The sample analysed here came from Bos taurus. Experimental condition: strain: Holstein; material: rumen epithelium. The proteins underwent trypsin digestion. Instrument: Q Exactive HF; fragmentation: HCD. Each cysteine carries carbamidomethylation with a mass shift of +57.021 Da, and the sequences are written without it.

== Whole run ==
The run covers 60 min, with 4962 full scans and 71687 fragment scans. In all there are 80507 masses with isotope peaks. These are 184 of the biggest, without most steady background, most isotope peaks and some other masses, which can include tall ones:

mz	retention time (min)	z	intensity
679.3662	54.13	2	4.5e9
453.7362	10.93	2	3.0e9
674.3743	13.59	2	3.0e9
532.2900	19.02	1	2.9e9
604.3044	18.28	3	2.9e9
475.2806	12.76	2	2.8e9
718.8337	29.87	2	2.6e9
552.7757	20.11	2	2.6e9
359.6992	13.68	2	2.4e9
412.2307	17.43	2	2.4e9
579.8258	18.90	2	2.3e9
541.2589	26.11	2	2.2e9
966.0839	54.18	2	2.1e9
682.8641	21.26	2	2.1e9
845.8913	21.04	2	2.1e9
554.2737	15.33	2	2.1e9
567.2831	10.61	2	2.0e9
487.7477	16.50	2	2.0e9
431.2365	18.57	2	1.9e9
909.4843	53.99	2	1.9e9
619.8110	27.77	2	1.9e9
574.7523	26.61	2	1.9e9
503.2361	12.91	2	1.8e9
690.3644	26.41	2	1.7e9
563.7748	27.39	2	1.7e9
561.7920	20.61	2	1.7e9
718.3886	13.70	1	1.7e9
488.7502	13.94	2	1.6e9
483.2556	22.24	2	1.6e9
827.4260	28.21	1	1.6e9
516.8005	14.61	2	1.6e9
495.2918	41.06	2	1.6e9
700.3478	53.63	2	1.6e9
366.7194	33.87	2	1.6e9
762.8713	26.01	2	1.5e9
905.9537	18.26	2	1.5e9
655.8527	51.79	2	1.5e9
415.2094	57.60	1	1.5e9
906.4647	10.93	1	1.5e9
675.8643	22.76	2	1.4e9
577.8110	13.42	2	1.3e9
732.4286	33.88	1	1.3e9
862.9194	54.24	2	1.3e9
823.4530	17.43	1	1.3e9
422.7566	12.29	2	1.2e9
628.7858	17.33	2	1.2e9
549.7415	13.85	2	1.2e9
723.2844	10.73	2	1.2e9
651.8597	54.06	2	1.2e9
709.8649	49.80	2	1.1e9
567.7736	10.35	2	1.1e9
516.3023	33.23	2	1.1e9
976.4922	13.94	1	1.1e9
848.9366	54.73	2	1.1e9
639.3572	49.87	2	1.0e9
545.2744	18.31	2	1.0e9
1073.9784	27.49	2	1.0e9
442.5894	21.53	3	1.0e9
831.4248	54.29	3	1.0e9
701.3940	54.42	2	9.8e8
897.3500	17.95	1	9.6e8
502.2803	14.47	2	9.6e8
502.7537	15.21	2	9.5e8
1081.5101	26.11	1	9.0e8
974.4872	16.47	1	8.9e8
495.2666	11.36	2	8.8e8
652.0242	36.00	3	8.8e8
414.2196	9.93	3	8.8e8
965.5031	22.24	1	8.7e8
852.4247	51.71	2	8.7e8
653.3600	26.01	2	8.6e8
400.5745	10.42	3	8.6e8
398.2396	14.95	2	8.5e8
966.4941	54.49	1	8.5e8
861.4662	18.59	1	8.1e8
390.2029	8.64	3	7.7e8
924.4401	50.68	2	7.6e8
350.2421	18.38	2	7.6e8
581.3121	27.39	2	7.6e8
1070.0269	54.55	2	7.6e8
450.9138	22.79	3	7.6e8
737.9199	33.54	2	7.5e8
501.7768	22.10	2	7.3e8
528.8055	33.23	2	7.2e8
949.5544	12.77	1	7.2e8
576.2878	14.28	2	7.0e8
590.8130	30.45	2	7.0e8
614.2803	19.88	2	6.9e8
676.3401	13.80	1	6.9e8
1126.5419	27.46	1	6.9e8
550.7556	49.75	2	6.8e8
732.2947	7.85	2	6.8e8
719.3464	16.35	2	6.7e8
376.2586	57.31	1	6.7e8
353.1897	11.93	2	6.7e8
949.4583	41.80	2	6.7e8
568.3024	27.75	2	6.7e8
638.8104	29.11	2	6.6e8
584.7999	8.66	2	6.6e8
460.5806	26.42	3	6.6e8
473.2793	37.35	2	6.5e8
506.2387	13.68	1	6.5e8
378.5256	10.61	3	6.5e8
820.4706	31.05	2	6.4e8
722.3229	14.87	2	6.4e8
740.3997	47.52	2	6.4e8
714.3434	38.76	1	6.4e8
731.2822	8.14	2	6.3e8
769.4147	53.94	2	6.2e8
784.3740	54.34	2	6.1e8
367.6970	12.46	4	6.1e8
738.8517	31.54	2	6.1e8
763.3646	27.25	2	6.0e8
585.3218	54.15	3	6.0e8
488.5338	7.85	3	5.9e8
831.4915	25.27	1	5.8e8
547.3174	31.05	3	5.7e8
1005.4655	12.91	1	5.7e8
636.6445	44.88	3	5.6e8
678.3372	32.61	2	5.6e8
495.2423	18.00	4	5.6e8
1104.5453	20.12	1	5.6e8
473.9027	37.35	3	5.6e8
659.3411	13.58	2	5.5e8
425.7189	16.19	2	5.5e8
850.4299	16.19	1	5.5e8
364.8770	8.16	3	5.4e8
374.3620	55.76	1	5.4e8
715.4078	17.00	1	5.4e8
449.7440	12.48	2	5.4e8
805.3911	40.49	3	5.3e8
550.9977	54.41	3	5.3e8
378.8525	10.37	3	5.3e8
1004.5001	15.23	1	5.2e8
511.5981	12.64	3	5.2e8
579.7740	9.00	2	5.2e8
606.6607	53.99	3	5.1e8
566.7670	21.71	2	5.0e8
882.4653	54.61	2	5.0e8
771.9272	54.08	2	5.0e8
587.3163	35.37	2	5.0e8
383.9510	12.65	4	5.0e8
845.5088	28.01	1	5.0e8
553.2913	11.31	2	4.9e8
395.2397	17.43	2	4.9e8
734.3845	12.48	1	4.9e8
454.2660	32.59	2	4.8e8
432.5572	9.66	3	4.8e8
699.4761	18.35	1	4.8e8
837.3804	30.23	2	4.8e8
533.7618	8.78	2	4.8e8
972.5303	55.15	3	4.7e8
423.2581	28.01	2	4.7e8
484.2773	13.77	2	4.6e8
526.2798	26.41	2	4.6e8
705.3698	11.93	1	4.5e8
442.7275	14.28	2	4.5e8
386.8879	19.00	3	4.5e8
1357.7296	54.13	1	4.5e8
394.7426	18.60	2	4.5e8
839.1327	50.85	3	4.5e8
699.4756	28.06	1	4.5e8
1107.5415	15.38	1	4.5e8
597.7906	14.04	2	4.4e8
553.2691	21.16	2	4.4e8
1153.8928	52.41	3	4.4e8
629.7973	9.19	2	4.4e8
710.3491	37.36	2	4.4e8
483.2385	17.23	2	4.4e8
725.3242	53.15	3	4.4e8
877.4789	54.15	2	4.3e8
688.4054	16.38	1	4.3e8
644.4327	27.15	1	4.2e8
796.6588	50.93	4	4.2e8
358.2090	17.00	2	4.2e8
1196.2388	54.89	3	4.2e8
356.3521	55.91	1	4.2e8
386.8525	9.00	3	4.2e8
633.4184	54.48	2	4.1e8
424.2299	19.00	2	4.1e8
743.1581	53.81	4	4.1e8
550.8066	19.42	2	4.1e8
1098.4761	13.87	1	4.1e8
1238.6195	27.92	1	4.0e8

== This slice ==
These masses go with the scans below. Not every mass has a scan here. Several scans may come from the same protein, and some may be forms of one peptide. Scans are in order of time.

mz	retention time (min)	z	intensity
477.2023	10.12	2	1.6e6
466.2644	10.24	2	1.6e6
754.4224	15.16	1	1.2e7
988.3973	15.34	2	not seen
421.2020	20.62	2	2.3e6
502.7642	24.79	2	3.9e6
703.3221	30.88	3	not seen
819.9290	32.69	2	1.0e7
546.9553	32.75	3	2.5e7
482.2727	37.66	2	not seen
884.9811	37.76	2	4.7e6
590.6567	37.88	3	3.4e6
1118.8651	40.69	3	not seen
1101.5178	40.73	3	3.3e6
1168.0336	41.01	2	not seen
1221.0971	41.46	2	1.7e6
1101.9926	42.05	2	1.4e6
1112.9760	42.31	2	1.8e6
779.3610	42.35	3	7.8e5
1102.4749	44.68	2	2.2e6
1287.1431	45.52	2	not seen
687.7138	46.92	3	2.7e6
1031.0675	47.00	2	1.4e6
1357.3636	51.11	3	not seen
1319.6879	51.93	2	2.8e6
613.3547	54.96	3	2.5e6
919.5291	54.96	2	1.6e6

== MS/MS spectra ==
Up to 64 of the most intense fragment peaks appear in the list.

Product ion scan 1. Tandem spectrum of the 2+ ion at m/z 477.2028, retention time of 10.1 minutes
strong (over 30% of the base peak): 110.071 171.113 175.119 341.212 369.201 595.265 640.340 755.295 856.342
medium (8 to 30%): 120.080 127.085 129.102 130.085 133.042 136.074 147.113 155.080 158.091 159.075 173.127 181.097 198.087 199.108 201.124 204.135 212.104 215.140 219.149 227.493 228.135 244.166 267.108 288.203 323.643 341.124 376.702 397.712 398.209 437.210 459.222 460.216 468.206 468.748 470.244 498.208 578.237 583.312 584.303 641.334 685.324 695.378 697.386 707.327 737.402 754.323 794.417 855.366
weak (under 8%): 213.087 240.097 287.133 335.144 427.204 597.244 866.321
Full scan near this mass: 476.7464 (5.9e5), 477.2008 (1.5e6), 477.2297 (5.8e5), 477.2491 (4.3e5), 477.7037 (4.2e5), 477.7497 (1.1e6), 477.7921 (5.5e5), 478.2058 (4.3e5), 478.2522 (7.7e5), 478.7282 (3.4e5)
Fragment ions:
| m/z | ion |
|---|---|
| 595.265 | y4 |
| 856.342 | y6 |
| 755.295 | y5 |
| 175.119 | y1 |
| 171.113 | a2 |
| 199.108 | b2 |
| 181.097 | b2-H2O |
| 578.237 | y4-NH3 |
| 133.042 | imm(C(cam)) |
| 498.208 | y3 |
| 341.124 | b3-H2O |
| 158.091 | y1-NH3 |
| 136.074 | imm(Y) |
| 335.144 | y2 |
Plausible peptides:
1) PTCPYCR	high, 99%
Source protein: Glutaredoxin-1 (GLRX, P10575)

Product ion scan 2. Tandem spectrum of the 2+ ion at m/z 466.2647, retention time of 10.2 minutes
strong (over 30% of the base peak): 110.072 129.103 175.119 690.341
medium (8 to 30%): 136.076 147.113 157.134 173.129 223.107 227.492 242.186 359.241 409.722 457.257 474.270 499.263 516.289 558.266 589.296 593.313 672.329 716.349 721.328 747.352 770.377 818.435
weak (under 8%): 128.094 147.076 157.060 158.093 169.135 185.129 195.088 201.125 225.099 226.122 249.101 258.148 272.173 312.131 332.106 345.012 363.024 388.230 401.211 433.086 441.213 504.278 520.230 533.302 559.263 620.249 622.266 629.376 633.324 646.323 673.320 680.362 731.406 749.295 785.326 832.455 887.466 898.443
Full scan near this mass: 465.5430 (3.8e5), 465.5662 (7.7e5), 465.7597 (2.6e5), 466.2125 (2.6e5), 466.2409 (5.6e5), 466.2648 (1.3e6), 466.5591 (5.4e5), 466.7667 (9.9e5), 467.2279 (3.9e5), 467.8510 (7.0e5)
Fragment ions:
| m/z | ion |
|---|---|
| 690.341 | y6 |
| 175.119 | y1 |
| 589.296 | y5 |
| 474.270 | y4 |
| 359.241 | y3 |
| 409.722 | y7++ |
| 242.186 | b2 |
| 457.257 | parent-H2O++ |
| 672.329 | y6-H2O |
| 818.435 | y7 |
| 158.093 | y1-NH3 |
| 401.211 | y7-NH3++ |
| 673.320 | y6-NH3 |
Plausible peptides:
1) LKTDDIAR	high, 99%
Source protein: Family with sequence similarity 98 member B (FAM98B, A0AAA9T5P2)

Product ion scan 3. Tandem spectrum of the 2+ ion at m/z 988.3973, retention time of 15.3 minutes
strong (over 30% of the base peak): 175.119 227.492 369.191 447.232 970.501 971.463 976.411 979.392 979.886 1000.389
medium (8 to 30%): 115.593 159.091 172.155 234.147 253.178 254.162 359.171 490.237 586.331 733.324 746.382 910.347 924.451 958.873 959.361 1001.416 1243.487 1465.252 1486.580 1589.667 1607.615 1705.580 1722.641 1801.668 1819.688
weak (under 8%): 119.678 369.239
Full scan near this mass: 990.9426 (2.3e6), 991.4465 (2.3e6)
Fragment ions:
| m/z | ion |
|---|---|
| 979.886 | parent-NH3++ |
| 175.119 | y1 |
| 976.411 | y8 |
| 979.392 | parent-H2O++ |
| 369.191 | b3 |
| 1000.389 | b8 |
| 1607.615 | y13 |
| 1801.668 | b15 |
| 254.162 | b2 |
| 1722.641 | y14 |
| 1243.487 | b10 |
| 1486.580 | b13 |
| 733.324 | y6 |
| 490.237 | y3 |
| 1819.688 | y15 |
| 910.347 | y15++ |
| 159.091 | imm(W) |
Plausible peptides:
1) RPDEEEEDNEGGEWER	fairly high, 90%
Source protein: Eukaryotic translation initiation factor 3 subunit C (EIF3C, Q3SYW6)

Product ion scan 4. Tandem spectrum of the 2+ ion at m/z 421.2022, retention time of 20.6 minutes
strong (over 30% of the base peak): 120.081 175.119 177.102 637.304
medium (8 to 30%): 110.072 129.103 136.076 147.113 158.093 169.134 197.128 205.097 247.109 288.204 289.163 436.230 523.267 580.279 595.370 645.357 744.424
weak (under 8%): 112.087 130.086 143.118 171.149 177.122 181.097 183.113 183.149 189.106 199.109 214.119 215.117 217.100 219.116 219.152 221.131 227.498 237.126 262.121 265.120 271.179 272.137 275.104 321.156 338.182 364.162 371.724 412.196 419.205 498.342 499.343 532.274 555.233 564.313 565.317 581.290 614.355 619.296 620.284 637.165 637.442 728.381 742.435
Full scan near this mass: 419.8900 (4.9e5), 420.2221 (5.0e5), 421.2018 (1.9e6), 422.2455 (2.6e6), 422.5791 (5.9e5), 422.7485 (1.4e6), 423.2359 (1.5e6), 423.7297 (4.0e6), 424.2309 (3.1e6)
Fragment ions: none
Plausible peptides: not identified

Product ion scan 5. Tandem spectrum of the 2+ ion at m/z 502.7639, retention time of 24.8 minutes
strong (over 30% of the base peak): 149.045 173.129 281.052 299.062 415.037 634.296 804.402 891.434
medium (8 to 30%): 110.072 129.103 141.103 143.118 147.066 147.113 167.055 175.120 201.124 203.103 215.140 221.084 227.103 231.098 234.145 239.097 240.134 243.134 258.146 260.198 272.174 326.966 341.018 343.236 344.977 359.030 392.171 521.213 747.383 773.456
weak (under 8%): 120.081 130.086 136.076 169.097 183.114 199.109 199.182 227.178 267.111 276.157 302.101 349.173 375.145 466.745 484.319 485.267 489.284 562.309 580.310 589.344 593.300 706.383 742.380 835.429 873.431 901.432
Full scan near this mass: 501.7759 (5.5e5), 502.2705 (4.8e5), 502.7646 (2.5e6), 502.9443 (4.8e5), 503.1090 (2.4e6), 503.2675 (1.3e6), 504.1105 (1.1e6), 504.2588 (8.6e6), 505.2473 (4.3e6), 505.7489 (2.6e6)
Fragment ions:
| m/z | ion |
|---|---|
| 634.296 | y5 |
| 891.434 | y8 |
| 804.402 | y7 |
| 173.129 | a2 |
| 521.213 | y4 |
| 240.134 | b3-H2O |
| 175.120 | y1 |
| 258.146 | b3 |
| 201.124 | b2 |
| 392.171 | y3 |
| 747.383 | y6 |
| 183.114 | b2-H2O |
| 873.431 | y8-H2O |
| 484.319 | b5 |
| 375.145 | y3-NH3 |
Plausible peptides:
1) LSGILECGR	fairly high, 90%

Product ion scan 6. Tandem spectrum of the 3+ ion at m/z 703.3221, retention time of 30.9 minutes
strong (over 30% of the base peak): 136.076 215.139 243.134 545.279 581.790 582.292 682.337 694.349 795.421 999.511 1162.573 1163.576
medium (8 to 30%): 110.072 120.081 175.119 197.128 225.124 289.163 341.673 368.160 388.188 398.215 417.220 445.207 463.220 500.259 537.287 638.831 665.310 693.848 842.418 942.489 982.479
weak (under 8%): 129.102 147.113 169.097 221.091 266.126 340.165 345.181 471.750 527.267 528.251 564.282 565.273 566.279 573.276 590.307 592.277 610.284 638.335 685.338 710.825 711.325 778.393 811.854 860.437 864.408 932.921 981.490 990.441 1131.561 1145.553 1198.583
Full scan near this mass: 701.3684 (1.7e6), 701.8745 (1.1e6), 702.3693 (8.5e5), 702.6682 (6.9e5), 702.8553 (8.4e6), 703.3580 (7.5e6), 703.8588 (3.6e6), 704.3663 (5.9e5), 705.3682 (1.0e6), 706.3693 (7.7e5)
Fragment ions:
| m/z | ion |
|---|---|
| 175.119 | y1 |
| 990.441 | y17++ |
| 811.854 | y14++ |
| 1145.553 | b10 |
| 345.181 | a3 |
| 565.273 | y10-H2O++ |
| 711.325 | y12++ isotope |
| 710.825 | y12++ |
| 932.921 | y16++ |
Plausible peptides:
1) KDELSDWSLAGEDDRESR	fairly high, 90%
Source protein: RNA-binding protein FXR1 (FXR1, Q2TBT7)
Likely co-fragmented peptide: ELYGFLHQQNR (2+), giving b2 243.134, y2 289.163, y3 417.220, b4 463.220, y4 545.279, b5 610.284, y5 682.337, y6 795.421, y7 942.489, y8 999.511, y9 1162.573

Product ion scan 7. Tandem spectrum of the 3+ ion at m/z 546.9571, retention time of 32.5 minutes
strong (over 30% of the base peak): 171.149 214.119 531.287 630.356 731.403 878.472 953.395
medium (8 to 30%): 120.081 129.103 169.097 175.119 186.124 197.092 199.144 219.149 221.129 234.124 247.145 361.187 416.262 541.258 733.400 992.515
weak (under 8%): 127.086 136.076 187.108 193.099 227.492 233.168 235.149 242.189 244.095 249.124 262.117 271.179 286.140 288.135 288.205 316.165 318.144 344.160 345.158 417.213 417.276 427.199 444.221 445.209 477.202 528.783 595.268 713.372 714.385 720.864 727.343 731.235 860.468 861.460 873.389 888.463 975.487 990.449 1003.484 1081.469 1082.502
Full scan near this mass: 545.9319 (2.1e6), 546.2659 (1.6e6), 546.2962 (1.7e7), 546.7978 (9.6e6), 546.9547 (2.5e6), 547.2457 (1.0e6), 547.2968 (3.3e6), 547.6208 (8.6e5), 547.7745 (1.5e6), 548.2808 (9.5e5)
Fragment ions:
| m/z | ion |
|---|---|
| 953.395 | y7 |
| 171.149 | a2 |
| 175.119 | y1 |
| 120.081 | imm(F) |
| 199.144 | b2 |
| 541.258 | y8++ |
| 136.076 | imm(Y) |
| 595.268 | y4 |
| 720.864 | y11++ |
| 477.202 | y7++ |
Plausible peptides:
1) VVVFIKPTCPYCR	fairly high, 90%
Source protein: Glutaredoxin-1 (GLRX, P10575)
Likely co-fragmented peptide: VNFTVDQIR (2+), giving b2 214.119, y2 288.205, b3 361.187, y3 416.262, y4 531.287, y5 630.356, y6 731.403, y7 878.472, y8 992.515

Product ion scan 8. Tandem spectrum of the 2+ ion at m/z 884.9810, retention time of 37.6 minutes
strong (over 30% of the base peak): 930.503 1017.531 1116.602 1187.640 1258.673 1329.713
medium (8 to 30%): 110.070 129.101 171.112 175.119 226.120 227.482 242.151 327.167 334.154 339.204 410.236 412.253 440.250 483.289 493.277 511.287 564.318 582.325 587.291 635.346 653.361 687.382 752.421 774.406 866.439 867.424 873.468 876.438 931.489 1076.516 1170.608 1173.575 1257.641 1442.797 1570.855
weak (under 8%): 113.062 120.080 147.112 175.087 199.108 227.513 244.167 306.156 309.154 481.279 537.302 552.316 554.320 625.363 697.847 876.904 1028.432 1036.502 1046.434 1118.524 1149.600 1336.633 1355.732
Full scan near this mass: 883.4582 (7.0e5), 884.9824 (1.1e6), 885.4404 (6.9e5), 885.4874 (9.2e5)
Fragment ions:
| m/z | ion |
|---|---|
| 1017.531 | y11 |
| 1258.673 | y14 |
| 1187.640 | y13 |
| 1329.713 | y15 |
| 1116.602 | y12 |
| 930.503 | y10 |
| 226.120 | internal-PQ |
| 440.250 | b4 |
| 774.406 | y8 |
| 1442.797 | y16 |
| 511.287 | b5 |
| 687.382 | y7 |
| 339.204 | internal-PQL |
| 582.325 | b6 |
| 175.119 | y1 |
| 653.361 | b7 |
| 327.167 | b3 |
| 564.318 | b6-H2O |
| 171.112 | a2 |
| 1570.855 | y17 |
| 493.277 | b5-H2O |
| 412.253 | a4 |
| 635.346 | b7-H2O |
| 242.151 | internal-QL |
| 483.289 | a5 |
| 1170.608 | y13-NH3 |
| 199.108 | b2 |
| 552.316 | internal-PQLAAA |
| 625.363 | a7 |
| 309.154 | b3-H2O |
| 481.279 | internal-PQLAA |
Plausible peptides:
1) TPQLAAAVSGVSPGASSLR	high, 99%
Source protein: Plakophilin-3 (PKP3, A0A452DJL3)

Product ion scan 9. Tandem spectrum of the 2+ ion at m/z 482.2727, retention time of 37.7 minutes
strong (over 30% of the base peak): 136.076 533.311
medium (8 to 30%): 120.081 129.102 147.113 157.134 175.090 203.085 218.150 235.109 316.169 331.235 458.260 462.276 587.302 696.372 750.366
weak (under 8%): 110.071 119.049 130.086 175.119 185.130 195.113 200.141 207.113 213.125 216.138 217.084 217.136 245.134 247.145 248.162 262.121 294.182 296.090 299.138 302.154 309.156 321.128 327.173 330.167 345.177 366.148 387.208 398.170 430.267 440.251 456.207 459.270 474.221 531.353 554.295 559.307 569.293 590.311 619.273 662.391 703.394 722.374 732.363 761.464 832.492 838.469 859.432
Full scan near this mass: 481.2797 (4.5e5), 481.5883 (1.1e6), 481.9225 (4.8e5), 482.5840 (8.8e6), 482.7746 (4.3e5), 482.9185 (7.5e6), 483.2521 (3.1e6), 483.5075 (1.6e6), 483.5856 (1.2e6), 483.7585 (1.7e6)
Fragment ions:
| m/z | ion |
|---|---|
| 203.085 | b2 |
| 147.113 | y1 |
| 175.090 | a2 |
| 129.102 | y1-H2O |
| 130.086 | y1-NH3 |
| 662.391 | y6 |
| 761.464 | y7 |
| 302.154 | b3 |
| 832.492 | y8 |
| 248.162 | y2 |
| 531.353 | y5 |
Plausible peptides:
1) MAVMALVTK	fairly high, 90%
Source protein: 5'-deoxynucleotidase HDDC2 (HDDC2, Q0P565)

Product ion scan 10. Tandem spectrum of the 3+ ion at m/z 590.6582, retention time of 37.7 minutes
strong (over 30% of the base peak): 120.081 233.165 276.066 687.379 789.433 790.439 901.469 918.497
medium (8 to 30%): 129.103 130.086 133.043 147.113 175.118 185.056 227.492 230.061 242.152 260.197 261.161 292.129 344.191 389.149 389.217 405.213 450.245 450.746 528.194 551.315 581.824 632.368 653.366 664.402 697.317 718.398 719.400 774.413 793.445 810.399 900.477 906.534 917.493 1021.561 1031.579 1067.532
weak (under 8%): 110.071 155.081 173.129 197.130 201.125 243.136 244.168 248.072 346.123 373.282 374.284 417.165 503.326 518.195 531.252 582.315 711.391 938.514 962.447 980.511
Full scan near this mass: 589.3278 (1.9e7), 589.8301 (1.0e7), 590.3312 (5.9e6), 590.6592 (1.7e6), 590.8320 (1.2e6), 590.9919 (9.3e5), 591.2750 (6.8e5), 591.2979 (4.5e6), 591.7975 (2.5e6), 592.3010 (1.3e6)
Fragment ions:
| m/z | ion |
|---|---|
| 687.379 | y7 |
| 774.413 | y8 |
| 344.191 | y7++ |
| 653.366 | b7 |
| 175.118 | y1 |
| 582.315 | b6 |
Plausible peptides:
1) TPQLAAAVSGVSPGASSLR selected as M+1	medium, 70%
Source protein: Plakophilin-3 (PKP3, A0A452DJL3), if the peptide is right

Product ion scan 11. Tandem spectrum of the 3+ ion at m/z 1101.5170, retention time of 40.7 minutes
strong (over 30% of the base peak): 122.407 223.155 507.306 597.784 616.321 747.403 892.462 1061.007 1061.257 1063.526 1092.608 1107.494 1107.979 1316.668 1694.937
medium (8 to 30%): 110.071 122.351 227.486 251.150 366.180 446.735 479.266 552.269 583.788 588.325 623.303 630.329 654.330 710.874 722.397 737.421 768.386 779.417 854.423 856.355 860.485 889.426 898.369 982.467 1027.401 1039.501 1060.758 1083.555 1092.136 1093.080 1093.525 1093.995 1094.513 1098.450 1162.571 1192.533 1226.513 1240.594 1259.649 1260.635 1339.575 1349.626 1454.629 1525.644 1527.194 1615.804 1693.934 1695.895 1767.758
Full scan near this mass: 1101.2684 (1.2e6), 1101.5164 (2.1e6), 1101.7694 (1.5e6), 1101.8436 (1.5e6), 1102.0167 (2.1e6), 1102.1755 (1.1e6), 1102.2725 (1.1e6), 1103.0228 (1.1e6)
Fragment ions:
| m/z | ion |
|---|---|
| 597.784 | b10++ |
| 223.155 | a2 |
| 616.321 | b5 |
| 251.150 | b2 |
| 982.467 | b18++ |
| 768.386 | b13++ |
| 479.266 | b4 |
| 1098.450 | y9 |
| 110.071 | imm(H) |
| 366.180 | b3 |
| 889.426 | b16++ |
| 1525.644 | y13 |
| 1339.575 | y11 |
| 623.303 | y5 |
| 1094.513 | b20-NH3++ |
| 1454.629 | y12 |
| 588.325 | a5 |
| 710.874 | b12++ |
| 1767.758 | y16 |
| 1039.501 | b9-H2O |
| 1027.401 | y8 |
| 654.330 | b11++ |
| 898.369 | y7 |
| 552.269 | y4 |
| 1226.513 | y10 |
Plausible peptides:
1) HIDIHPENTHILDGNAADLQAECDAFEEK	fairly high, 90%
Source protein: Glucosamine-6-phosphate deaminase 1 (GNPDA1, A4FV08)

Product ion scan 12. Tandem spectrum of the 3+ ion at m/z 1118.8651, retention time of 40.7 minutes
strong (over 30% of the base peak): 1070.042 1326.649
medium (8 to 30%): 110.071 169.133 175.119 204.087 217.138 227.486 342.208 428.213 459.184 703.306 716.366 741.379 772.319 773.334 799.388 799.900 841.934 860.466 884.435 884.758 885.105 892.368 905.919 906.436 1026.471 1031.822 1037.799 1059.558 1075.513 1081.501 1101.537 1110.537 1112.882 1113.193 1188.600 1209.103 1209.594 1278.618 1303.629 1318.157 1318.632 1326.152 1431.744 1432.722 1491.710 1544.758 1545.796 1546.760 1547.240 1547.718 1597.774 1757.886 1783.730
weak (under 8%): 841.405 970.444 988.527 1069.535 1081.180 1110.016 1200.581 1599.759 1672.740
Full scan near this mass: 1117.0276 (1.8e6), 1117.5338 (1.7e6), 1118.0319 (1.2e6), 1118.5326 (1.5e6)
Fragment ions: none
Plausible peptides: no reliable match

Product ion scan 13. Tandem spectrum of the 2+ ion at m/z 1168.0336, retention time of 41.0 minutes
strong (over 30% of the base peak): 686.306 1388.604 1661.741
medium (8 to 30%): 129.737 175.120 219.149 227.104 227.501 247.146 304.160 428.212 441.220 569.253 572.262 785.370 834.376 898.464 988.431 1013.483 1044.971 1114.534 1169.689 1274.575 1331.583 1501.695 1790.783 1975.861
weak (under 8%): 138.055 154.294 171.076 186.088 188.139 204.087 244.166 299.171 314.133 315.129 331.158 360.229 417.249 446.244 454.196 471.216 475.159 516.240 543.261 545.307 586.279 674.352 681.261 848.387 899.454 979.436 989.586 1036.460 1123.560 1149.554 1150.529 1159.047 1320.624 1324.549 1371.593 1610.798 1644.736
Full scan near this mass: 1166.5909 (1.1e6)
Fragment ions:
| m/z | ion |
|---|---|
| 1388.604 | y12 |
| 1661.741 | y14 |
| 686.306 | y5 |
| 1331.583 | y11 |
| 247.146 | b2 |
| 898.464 | y7 |
| 1501.695 | y13 |
| 175.120 | y1 |
| 1790.783 | y15 |
| 1114.534 | y9 |
| 219.149 | a2 |
| 428.212 | internal-IGQE |
| 441.220 | y3 |
| 1975.861 | y17 |
| 785.370 | y6 |
| 1044.971 | y18++ |
| 988.431 | y17++ |
| 572.262 | y4 |
| 304.160 | y2 |
| 1274.575 | y10 |
| 1013.483 | y8 |
| 834.376 | b7 |
| 299.171 | internal-IGQ |
| 186.088 | internal-GQ |
| 315.129 | internal-GQE |
| 1371.593 | y12-NH3 |
| 1159.047 | parent-H2O++ |
| 674.352 | b6 |
| 1036.460 | y18-NH3++ |
| 446.244 | internal-FIGQ |
| 360.229 | b3 |
| 417.249 | b4 |
| 475.159 | internal-GQEC |
| 545.307 | b5 |
| 979.436 | y17-H2O++ |
Plausible peptides:
1) VFIGQECIGGCTDLVNMHER	high, 99%
Source protein: Glutaredoxin-1 (GLRX, P10575)

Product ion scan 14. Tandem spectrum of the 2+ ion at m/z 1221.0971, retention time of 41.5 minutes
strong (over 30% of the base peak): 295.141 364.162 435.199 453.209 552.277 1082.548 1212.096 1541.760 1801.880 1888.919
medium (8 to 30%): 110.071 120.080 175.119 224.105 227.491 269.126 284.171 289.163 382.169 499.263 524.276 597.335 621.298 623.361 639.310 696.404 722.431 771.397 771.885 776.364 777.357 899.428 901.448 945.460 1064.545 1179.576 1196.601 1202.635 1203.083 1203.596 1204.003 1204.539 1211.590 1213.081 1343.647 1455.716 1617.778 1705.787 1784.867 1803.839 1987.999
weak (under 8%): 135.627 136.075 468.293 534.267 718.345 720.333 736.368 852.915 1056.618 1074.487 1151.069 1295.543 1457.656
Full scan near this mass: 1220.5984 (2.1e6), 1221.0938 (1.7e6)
Fragment ions: none
Plausible peptides: unknown

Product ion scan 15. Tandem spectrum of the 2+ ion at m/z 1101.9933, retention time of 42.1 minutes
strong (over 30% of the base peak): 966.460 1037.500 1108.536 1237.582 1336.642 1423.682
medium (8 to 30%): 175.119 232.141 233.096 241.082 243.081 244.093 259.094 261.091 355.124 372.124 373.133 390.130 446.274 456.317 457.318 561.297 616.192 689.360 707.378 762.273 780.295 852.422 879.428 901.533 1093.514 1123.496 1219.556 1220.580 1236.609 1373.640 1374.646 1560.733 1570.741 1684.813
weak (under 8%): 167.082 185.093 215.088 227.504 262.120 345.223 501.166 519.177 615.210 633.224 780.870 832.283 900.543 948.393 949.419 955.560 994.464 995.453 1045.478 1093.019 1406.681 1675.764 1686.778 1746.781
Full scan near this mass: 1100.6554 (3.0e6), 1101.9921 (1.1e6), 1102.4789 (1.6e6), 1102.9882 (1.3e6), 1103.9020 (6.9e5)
Fragment ions:
| m/z | ion |
|---|---|
| 1237.582 | y11 |
| 1423.682 | y13 |
| 1108.536 | y10 |
| 1037.500 | y9 |
| 966.460 | y8 |
| 1336.642 | y12 |
| 1570.741 | y14 |
| 232.141 | y2 |
| 446.274 | y4 |
| 762.273 | b6-H2O |
| 852.422 | y7 |
| 372.124 | b3-H2O |
| 1684.813 | y15 |
| 259.094 | internal-EE |
| 689.360 | y6 |
| 261.091 | b2 |
| 175.119 | y1 |
| 355.124 | internal-EEN-H2O |
| 373.133 | internal-EEN |
| 243.081 | b2-H2O |
| 561.297 | y5 |
| 390.130 | b3 |
| 233.096 | a2 |
| 241.082 | internal-EE-H2O |
| 616.192 | b5-NH3 |
| 244.093 | internal-EN |
| 1219.556 | y11-H2O |
| 780.295 | b6 |
| 1406.681 | y13-NH3 |
| 949.419 | y8-NH3 |
| 519.177 | b4 |
| 345.223 | y3 |
| 501.166 | b4-H2O |
| 615.210 | b5-H2O |
| 262.120 | internal-NF |
| 633.224 | b5 |
| 948.393 | b8-H2O |
Plausible peptides:
1) EMEENFSVEAANYQDTIGR	high, 99%
Source protein: Vimentin (VIM, P48616)

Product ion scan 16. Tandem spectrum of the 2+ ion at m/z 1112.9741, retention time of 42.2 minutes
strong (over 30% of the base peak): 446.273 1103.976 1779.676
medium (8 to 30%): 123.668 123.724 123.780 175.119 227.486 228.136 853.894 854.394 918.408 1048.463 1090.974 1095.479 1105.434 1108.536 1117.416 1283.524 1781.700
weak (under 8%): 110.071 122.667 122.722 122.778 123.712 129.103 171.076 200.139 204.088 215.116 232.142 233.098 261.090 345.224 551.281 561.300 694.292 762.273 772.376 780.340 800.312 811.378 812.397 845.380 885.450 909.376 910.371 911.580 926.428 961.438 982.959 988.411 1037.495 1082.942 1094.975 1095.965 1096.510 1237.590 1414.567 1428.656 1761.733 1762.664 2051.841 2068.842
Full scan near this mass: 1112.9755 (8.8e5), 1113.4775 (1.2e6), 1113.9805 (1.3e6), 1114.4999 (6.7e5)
Fragment ions: none
Plausible peptides: no reliable match

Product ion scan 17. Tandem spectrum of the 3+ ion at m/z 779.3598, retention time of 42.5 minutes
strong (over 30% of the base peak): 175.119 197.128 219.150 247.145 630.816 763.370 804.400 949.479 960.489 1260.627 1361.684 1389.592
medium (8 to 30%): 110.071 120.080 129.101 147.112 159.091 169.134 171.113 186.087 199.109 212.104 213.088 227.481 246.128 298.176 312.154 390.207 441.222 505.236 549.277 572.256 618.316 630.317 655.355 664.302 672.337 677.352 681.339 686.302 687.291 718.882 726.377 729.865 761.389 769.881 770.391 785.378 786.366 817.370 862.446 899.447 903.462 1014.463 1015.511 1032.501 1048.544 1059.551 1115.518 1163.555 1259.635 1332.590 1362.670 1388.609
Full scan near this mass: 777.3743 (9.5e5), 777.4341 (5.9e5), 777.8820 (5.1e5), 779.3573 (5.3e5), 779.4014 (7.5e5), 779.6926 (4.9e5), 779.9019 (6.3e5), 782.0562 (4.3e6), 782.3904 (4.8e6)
Compared with scan 13, this peptide measures about 1.00 Da heavier. Shared peaks include that scan's b2, y1, y3 and y4. Moved by the same mass: scan 13's y6 to 786.366, y9 to 1115.518, y11 to 1332.590, y12 to 1389.592.
Fragment ions:
| m/z | ion |
|---|---|
| 247.145 | b2 |
| 219.150 | a2 |
| 175.119 | y1 |
| 1389.592 | y12 |
| 687.291 | y5 |
| 110.071 | imm(H) |
| 120.080 | imm(F) |
| 817.370 | b7-NH3 |
| 786.366 | y6 |
| 572.256 | y4 |
| 686.302 | y12-H2O++ |
| 441.222 | y3 |
| 1115.518 | y9 |
| 899.447 | y7 |
| 1014.463 | y8 |
| 1332.590 | y11 |
Plausible peptides:
1) VFIGQECIGGCTDLVN[Deamidated]MHER	fairly high, 95%
Source protein: Glutaredoxin-1 (GLRX, P10575)

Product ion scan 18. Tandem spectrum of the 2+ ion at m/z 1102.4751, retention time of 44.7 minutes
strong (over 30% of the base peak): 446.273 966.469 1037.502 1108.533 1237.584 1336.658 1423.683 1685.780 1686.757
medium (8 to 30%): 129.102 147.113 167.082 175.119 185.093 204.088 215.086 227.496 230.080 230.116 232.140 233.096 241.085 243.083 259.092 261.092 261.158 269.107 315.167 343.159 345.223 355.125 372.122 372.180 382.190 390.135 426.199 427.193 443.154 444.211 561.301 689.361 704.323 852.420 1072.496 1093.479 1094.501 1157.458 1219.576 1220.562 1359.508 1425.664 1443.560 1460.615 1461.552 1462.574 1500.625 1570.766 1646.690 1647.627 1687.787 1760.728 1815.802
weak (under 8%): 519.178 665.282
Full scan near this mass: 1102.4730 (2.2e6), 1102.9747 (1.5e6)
Compared with scan 15, this peptide measures about 0.96 Da heavier. Shared peaks include scan 15's y7, y8, y9, y10, y11, y12, y13 and y14. Shifted by that mass: that scan's y15 to 1685.780.
Fragment ions:
| m/z | ion |
|---|---|
| 1237.584 | y11 |
| 1423.683 | y13 |
| 1108.533 | y10 |
| 1037.502 | y9 |
| 1336.658 | y12 |
| 1685.780 | y15 |
| 966.469 | y8 |
| 446.273 | y4 |
| 232.140 | y2 |
| 372.122 | b3-H2O |
| 259.092 | internal-EE |
| 852.420 | y7 |
| 689.361 | y6 |
| 233.096 | a2 |
| 1570.766 | y14 |
| 390.135 | b3 |
| 561.301 | y5 |
| 261.092 | b2 |
| 175.119 | y1 |
| 1219.576 | y11-H2O |
| 243.083 | b2-H2O |
| 345.223 | y3 |
| 1220.562 | y11-NH3 |
| 1093.479 | parent-H2O++ |
| 519.178 | b4 |
Plausible peptides:
1) EMEEN[Deamidated]FSVEAANYQDTIGR	high, 98%
Source protein: Vimentin (VIM, P48616)

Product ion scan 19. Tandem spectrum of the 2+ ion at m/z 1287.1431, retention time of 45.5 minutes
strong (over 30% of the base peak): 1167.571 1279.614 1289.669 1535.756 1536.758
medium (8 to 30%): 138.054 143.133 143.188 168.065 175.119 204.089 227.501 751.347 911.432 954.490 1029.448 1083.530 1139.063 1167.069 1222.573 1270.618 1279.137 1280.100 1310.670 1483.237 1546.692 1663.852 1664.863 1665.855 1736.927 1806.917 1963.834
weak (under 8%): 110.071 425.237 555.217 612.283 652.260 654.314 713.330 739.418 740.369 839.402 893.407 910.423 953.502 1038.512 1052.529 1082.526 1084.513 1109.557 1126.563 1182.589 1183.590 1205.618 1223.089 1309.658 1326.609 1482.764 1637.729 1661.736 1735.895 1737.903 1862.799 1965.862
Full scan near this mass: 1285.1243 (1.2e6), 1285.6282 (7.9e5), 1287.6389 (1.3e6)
Fragment ions:
| m/z | ion |
|---|---|
| 1535.756 | y13 |
| 175.119 | y1 |
| 1665.855 | y14 2nd isotope |
| 1664.863 | y14 isotope |
| 1663.852 | y14 |
| 1310.670 | y11 isotope |
| 1083.530 | y9 isotope |
| 1038.512 | b10 |
| 893.407 | b9-NH3 |
| 953.502 | y8 |
| 839.402 | b8 |
| 1082.526 | y9 |
| 1309.658 | y11 |
| 910.423 | b9 |
| 1126.563 | b21++ |
| 1052.529 | b20-NH3++ |
| 654.314 | b6 |
Plausible peptides:
1) LQGPEENAAKPEQVESQTLAMFR	fairly high, 90%
Source protein: Perilipin (PLIN3, Q3SX32)

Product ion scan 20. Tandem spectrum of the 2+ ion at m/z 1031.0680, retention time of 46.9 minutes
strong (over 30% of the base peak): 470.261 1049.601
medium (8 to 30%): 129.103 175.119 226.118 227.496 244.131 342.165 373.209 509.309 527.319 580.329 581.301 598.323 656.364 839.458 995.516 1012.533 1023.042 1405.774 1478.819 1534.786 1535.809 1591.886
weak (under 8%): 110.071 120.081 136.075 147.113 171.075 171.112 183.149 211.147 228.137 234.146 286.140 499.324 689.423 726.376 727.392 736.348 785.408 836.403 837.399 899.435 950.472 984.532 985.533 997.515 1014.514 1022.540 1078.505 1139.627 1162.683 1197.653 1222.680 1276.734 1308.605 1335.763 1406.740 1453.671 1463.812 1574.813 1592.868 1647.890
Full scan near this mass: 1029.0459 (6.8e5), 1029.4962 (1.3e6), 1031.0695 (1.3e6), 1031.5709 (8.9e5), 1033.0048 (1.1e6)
Fragment ions:
| m/z | ion |
|---|---|
| 470.261 | y4 |
| 1049.601 | y9 |
| 1012.533 | b9 |
| 527.319 | b5 |
| 244.131 | internal-DK |
| 226.118 | internal-QP |
| 373.209 | y3 |
| 129.103 | y1-H2O |
| 839.458 | y7 |
| 509.309 | b5-H2O |
| 1534.786 | y13 |
| 656.364 | b6 |
| 995.516 | b9-NH3 |
| 1405.774 | y12 |
| 1591.886 | b14 |
| 581.301 | y5-NH3 |
| 598.323 | y5 |
| 1023.042 | parent-NH3++ isotope |
| 726.376 | y6 |
| 1276.734 | y11 |
| 1162.683 | y10 |
| 1463.812 | b13 |
| 286.140 | b3 |
| 785.408 | b7 |
| 1335.763 | b12 |
| 1022.540 | parent-NH3++ |
| 1222.680 | b11 |
| 1647.890 | y14 |
| 228.137 | internal-NL |
| 985.533 | a9 isotope |
| 171.112 | b2 |
| 1574.813 | b14-NH3 |
| 499.324 | a5 |
| 147.113 | y1 |
| 984.532 | a9 |
| 899.435 | b8 |
Plausible peptides:
1) GLDKLEENLPILQQPPEK	high, 99%
Source protein: Perilipin (PLIN3, Q3SX32)

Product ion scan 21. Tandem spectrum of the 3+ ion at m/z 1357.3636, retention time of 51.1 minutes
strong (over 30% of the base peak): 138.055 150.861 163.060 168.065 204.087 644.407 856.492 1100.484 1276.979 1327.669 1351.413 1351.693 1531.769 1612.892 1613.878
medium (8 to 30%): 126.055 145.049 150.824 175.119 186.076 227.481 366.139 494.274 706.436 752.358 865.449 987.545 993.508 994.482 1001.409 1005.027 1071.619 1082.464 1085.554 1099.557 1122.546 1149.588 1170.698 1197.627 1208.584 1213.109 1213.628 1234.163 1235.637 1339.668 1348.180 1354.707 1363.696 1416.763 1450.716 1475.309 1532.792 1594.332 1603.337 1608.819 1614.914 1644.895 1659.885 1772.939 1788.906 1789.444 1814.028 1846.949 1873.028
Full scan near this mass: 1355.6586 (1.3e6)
Fragment ions:
| m/z | ion |
|---|---|
| 856.492 | y8 |
| 1276.979 | y33+++ |
| 644.407 | y6 |
| 1327.669 | b22++ |
| 1351.693 | parent-NH3+++ |
| 1531.769 | y14 |
| 175.119 | y1 |
| 1772.939 | y16 |
| 1170.698 | y11 |
| 865.449 | b7 |
| 1213.628 | b20++ |
| 1071.619 | y10 |
| 1603.337 | y28++ |
| 1416.763 | y13 |
| 1235.637 | b10 |
| 1122.546 | b9 |
| 1644.895 | y15 |
| 752.358 | b6 |
| 494.274 | b4 |
| 1149.588 | b19++ |
| 993.508 | b8 |
| 1363.696 | b11 |
| 1788.906 | y31++ |
| 1450.716 | b24++ |
| 1594.332 | y28-H2O++ |
| 1659.885 | y29++ |
| 1197.627 | y21++ |
| 1005.027 | y18++ |
Plausible peptides:
1) KLHDEEIQELQAQ[Deamidated]IQEQHVQIDMDVSKPDLTAALR	very low, 30%
2) KLHDEEIQELQAQIQEQHVQIDMDVSKPDLTAALR selected as M+1	very low, 25%
3) KLHDEEIQELQAQIQEQ[Deamidated]HVQIDMDVSKPDLTAALR	very low, 20%
4) KLHDEEIQELQAQIQ[Deamidated]EQHVQIDMDVSKPDLTAALR	very low, 15%
Source protein: Vimentin (VIM, P48616)

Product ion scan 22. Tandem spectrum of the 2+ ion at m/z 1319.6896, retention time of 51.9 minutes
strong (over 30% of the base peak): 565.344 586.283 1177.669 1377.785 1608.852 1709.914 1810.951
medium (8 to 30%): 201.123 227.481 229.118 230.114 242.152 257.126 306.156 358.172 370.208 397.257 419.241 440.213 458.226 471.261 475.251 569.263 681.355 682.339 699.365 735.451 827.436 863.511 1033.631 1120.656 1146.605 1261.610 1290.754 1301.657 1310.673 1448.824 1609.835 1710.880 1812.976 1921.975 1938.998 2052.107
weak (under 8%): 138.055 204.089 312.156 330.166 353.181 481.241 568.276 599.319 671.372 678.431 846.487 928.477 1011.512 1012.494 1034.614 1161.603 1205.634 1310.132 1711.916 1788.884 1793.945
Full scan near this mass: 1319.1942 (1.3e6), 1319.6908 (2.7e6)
Fragment ions:
| m/z | ion |
|---|---|
| 565.344 | y5 |
| 1177.669 | y12 |
| 1810.951 | y18 |
| 586.283 | b5 |
| 1608.852 | y16 |
| 1377.785 | y14 |
| 1709.914 | y17 |
| 699.365 | b6 |
| 358.172 | internal-TQQ |
| 735.451 | y7 |
| 1448.824 | y15 |
| 230.114 | internal-TQ |
| 1938.998 | y19 |
| 1310.673 | parent-NH3++ |
| 229.118 | b2 |
| 201.123 | a2 |
| 1290.754 | y13 |
| 1921.975 | y19-NH3 |
| 397.257 | y3 |
| 257.126 | internal-QQ |
| 682.339 | b6-NH3 |
| 1120.656 | y11 |
| 440.213 | b4-H2O |
| 458.226 | b4 |
| 2052.107 | y20 |
| 863.511 | y8 |
| 370.208 | internal-QQL |
| 681.355 | b6-H2O |
| 569.263 | b5-NH3 |
| 242.152 | internal-QL |
| 306.156 | internal-PAH |
| 419.241 | internal-LPAH |
| 827.436 | b7 |
| 330.166 | b3 |
| 928.477 | b8 |
| 1011.512 | b9-H2O |
| 678.431 | y6 |
| 312.156 | b3-H2O |
| 1793.945 | y18-NH3 |
| 568.276 | b5-H2O |
| 1012.494 | b9-NH3 |
| 846.487 | y8-NH3 |
| 671.372 | a6 |
Plausible peptides:
1) DITQQLQTTCASLGSGLQGLPAHIK selected as M+1	high, 99%
Source protein: Perilipin (PLIN3, Q3SX32)

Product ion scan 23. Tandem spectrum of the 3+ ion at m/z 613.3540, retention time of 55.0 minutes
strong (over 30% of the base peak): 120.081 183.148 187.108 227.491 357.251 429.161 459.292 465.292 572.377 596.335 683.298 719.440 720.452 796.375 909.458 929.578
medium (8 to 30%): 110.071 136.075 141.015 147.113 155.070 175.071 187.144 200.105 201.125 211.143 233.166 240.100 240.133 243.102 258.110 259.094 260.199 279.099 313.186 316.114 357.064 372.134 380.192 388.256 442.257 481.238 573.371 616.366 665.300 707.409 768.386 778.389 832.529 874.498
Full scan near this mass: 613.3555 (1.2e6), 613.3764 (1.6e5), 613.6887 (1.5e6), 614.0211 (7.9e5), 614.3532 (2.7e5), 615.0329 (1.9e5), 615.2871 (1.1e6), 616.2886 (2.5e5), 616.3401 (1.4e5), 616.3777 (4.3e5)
Fragment ions:
| m/z | ion |
|---|---|
| 719.440 | y6 |
| 120.081 | imm(F) |
| 929.578 | y8 |
| 459.292 | y4 |
| 909.458 | b8 |
| 183.148 | internal-LP-CO |
| 796.375 | b7 |
| 572.377 | y5 |
| 683.298 | b6 |
| 465.292 | y8++ |
| 211.143 | internal-LP |
| 175.071 | a2 |
| 110.071 | imm(H) |
| 832.529 | y7 |
| 380.192 | internal-IEH |
| 313.186 | internal-LAQ |
| 147.113 | y1 |
| 260.199 | y2 |
| 200.105 | internal-AQ |
| 481.238 | internal-TIEH |
| 768.386 | a7 |
| 388.256 | y3 |
Plausible peptides:
1) DSTIEHLLPLFLAQLK	high, 99%
Source protein: Serine/threonine-protein phosphatase 2A 65 kDa regulatory subunit A alpha isoform (PPP2R1A, Q32PI5)

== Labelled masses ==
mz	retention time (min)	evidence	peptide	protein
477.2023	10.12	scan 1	PTCPYCR	GLRX
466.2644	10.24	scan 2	LKTDDIAR	FAM98B
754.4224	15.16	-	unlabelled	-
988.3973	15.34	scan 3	RPDEEEEDNEGGEWER	EIF3C
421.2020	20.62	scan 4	unlabelled	-
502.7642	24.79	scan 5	LSGILECGR	-
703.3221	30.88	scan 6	KDELSDWSLAGEDDRESR	FXR1
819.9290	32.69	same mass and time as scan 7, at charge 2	VVVFIKPTCPYCR	GLRX
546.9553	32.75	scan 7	VVVFIKPTCPYCR	GLRX
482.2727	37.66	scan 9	MAVMALVTK	HDDC2
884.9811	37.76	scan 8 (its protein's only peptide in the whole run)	TPQLAAAVSGVSPGASSLR	PKP3 (rests on one peptide)
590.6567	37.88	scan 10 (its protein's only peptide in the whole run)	TPQLAAAVSGVSPGASSLR selected as M+1 (uncertain)	PKP3, if the peptide is right (rests on one peptide)
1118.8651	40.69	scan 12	unlabelled	-
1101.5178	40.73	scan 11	HIDIHPENTHILDGNAADLQAECDAFEEK	GNPDA1
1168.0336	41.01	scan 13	VFIGQECIGGCTDLVNMHER	GLRX
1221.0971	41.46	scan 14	unlabelled	-
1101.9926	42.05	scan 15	EMEENFSVEAANYQDTIGR	VIM
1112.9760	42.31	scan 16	unlabelled	-
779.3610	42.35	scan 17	VFIGQECIGGCTDLVN[Deamidated]MHER	GLRX
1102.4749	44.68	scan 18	EMEEN[Deamidated]FSVEAANYQDTIGR	VIM
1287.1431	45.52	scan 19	LQGPEENAAKPEQVESQTLAMFR	PLIN3
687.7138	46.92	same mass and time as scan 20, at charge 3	GLDKLEENLPILQQPPEK	PLIN3
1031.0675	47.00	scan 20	GLDKLEENLPILQQPPEK	PLIN3
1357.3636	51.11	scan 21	KLHDEEIQELQAQ[Deamidated]IQEQHVQIDMDVSKPDLTAALR (modification uncertain)	VIM
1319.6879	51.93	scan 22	DITQQLQTTCASLGSGLQGLPAHIK selected as M+1	PLIN3
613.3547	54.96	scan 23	DSTIEHLLPLFLAQLK	PPP2R1A
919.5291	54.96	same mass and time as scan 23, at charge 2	DSTIEHLLPLFLAQLK	PPP2R1A

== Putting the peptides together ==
- Scans 1, 7, 13 and 17: 3 peptides of Glutaredoxin-1 (GLRX, P10575). These scans cover residues 15-27 and 73-92 of its 106 residues.
- Scans 15, 18 and 21: 2 peptides of Vimentin (VIM, P48616). These scans cover residues 236-270 and 346-364 of its 466 residues.
- Scans 19, 20 and 22: 3 peptides of Perilipin (PLIN3, Q3SX32). These scans cover residues 99-116 and 313-360 of its 438 residues.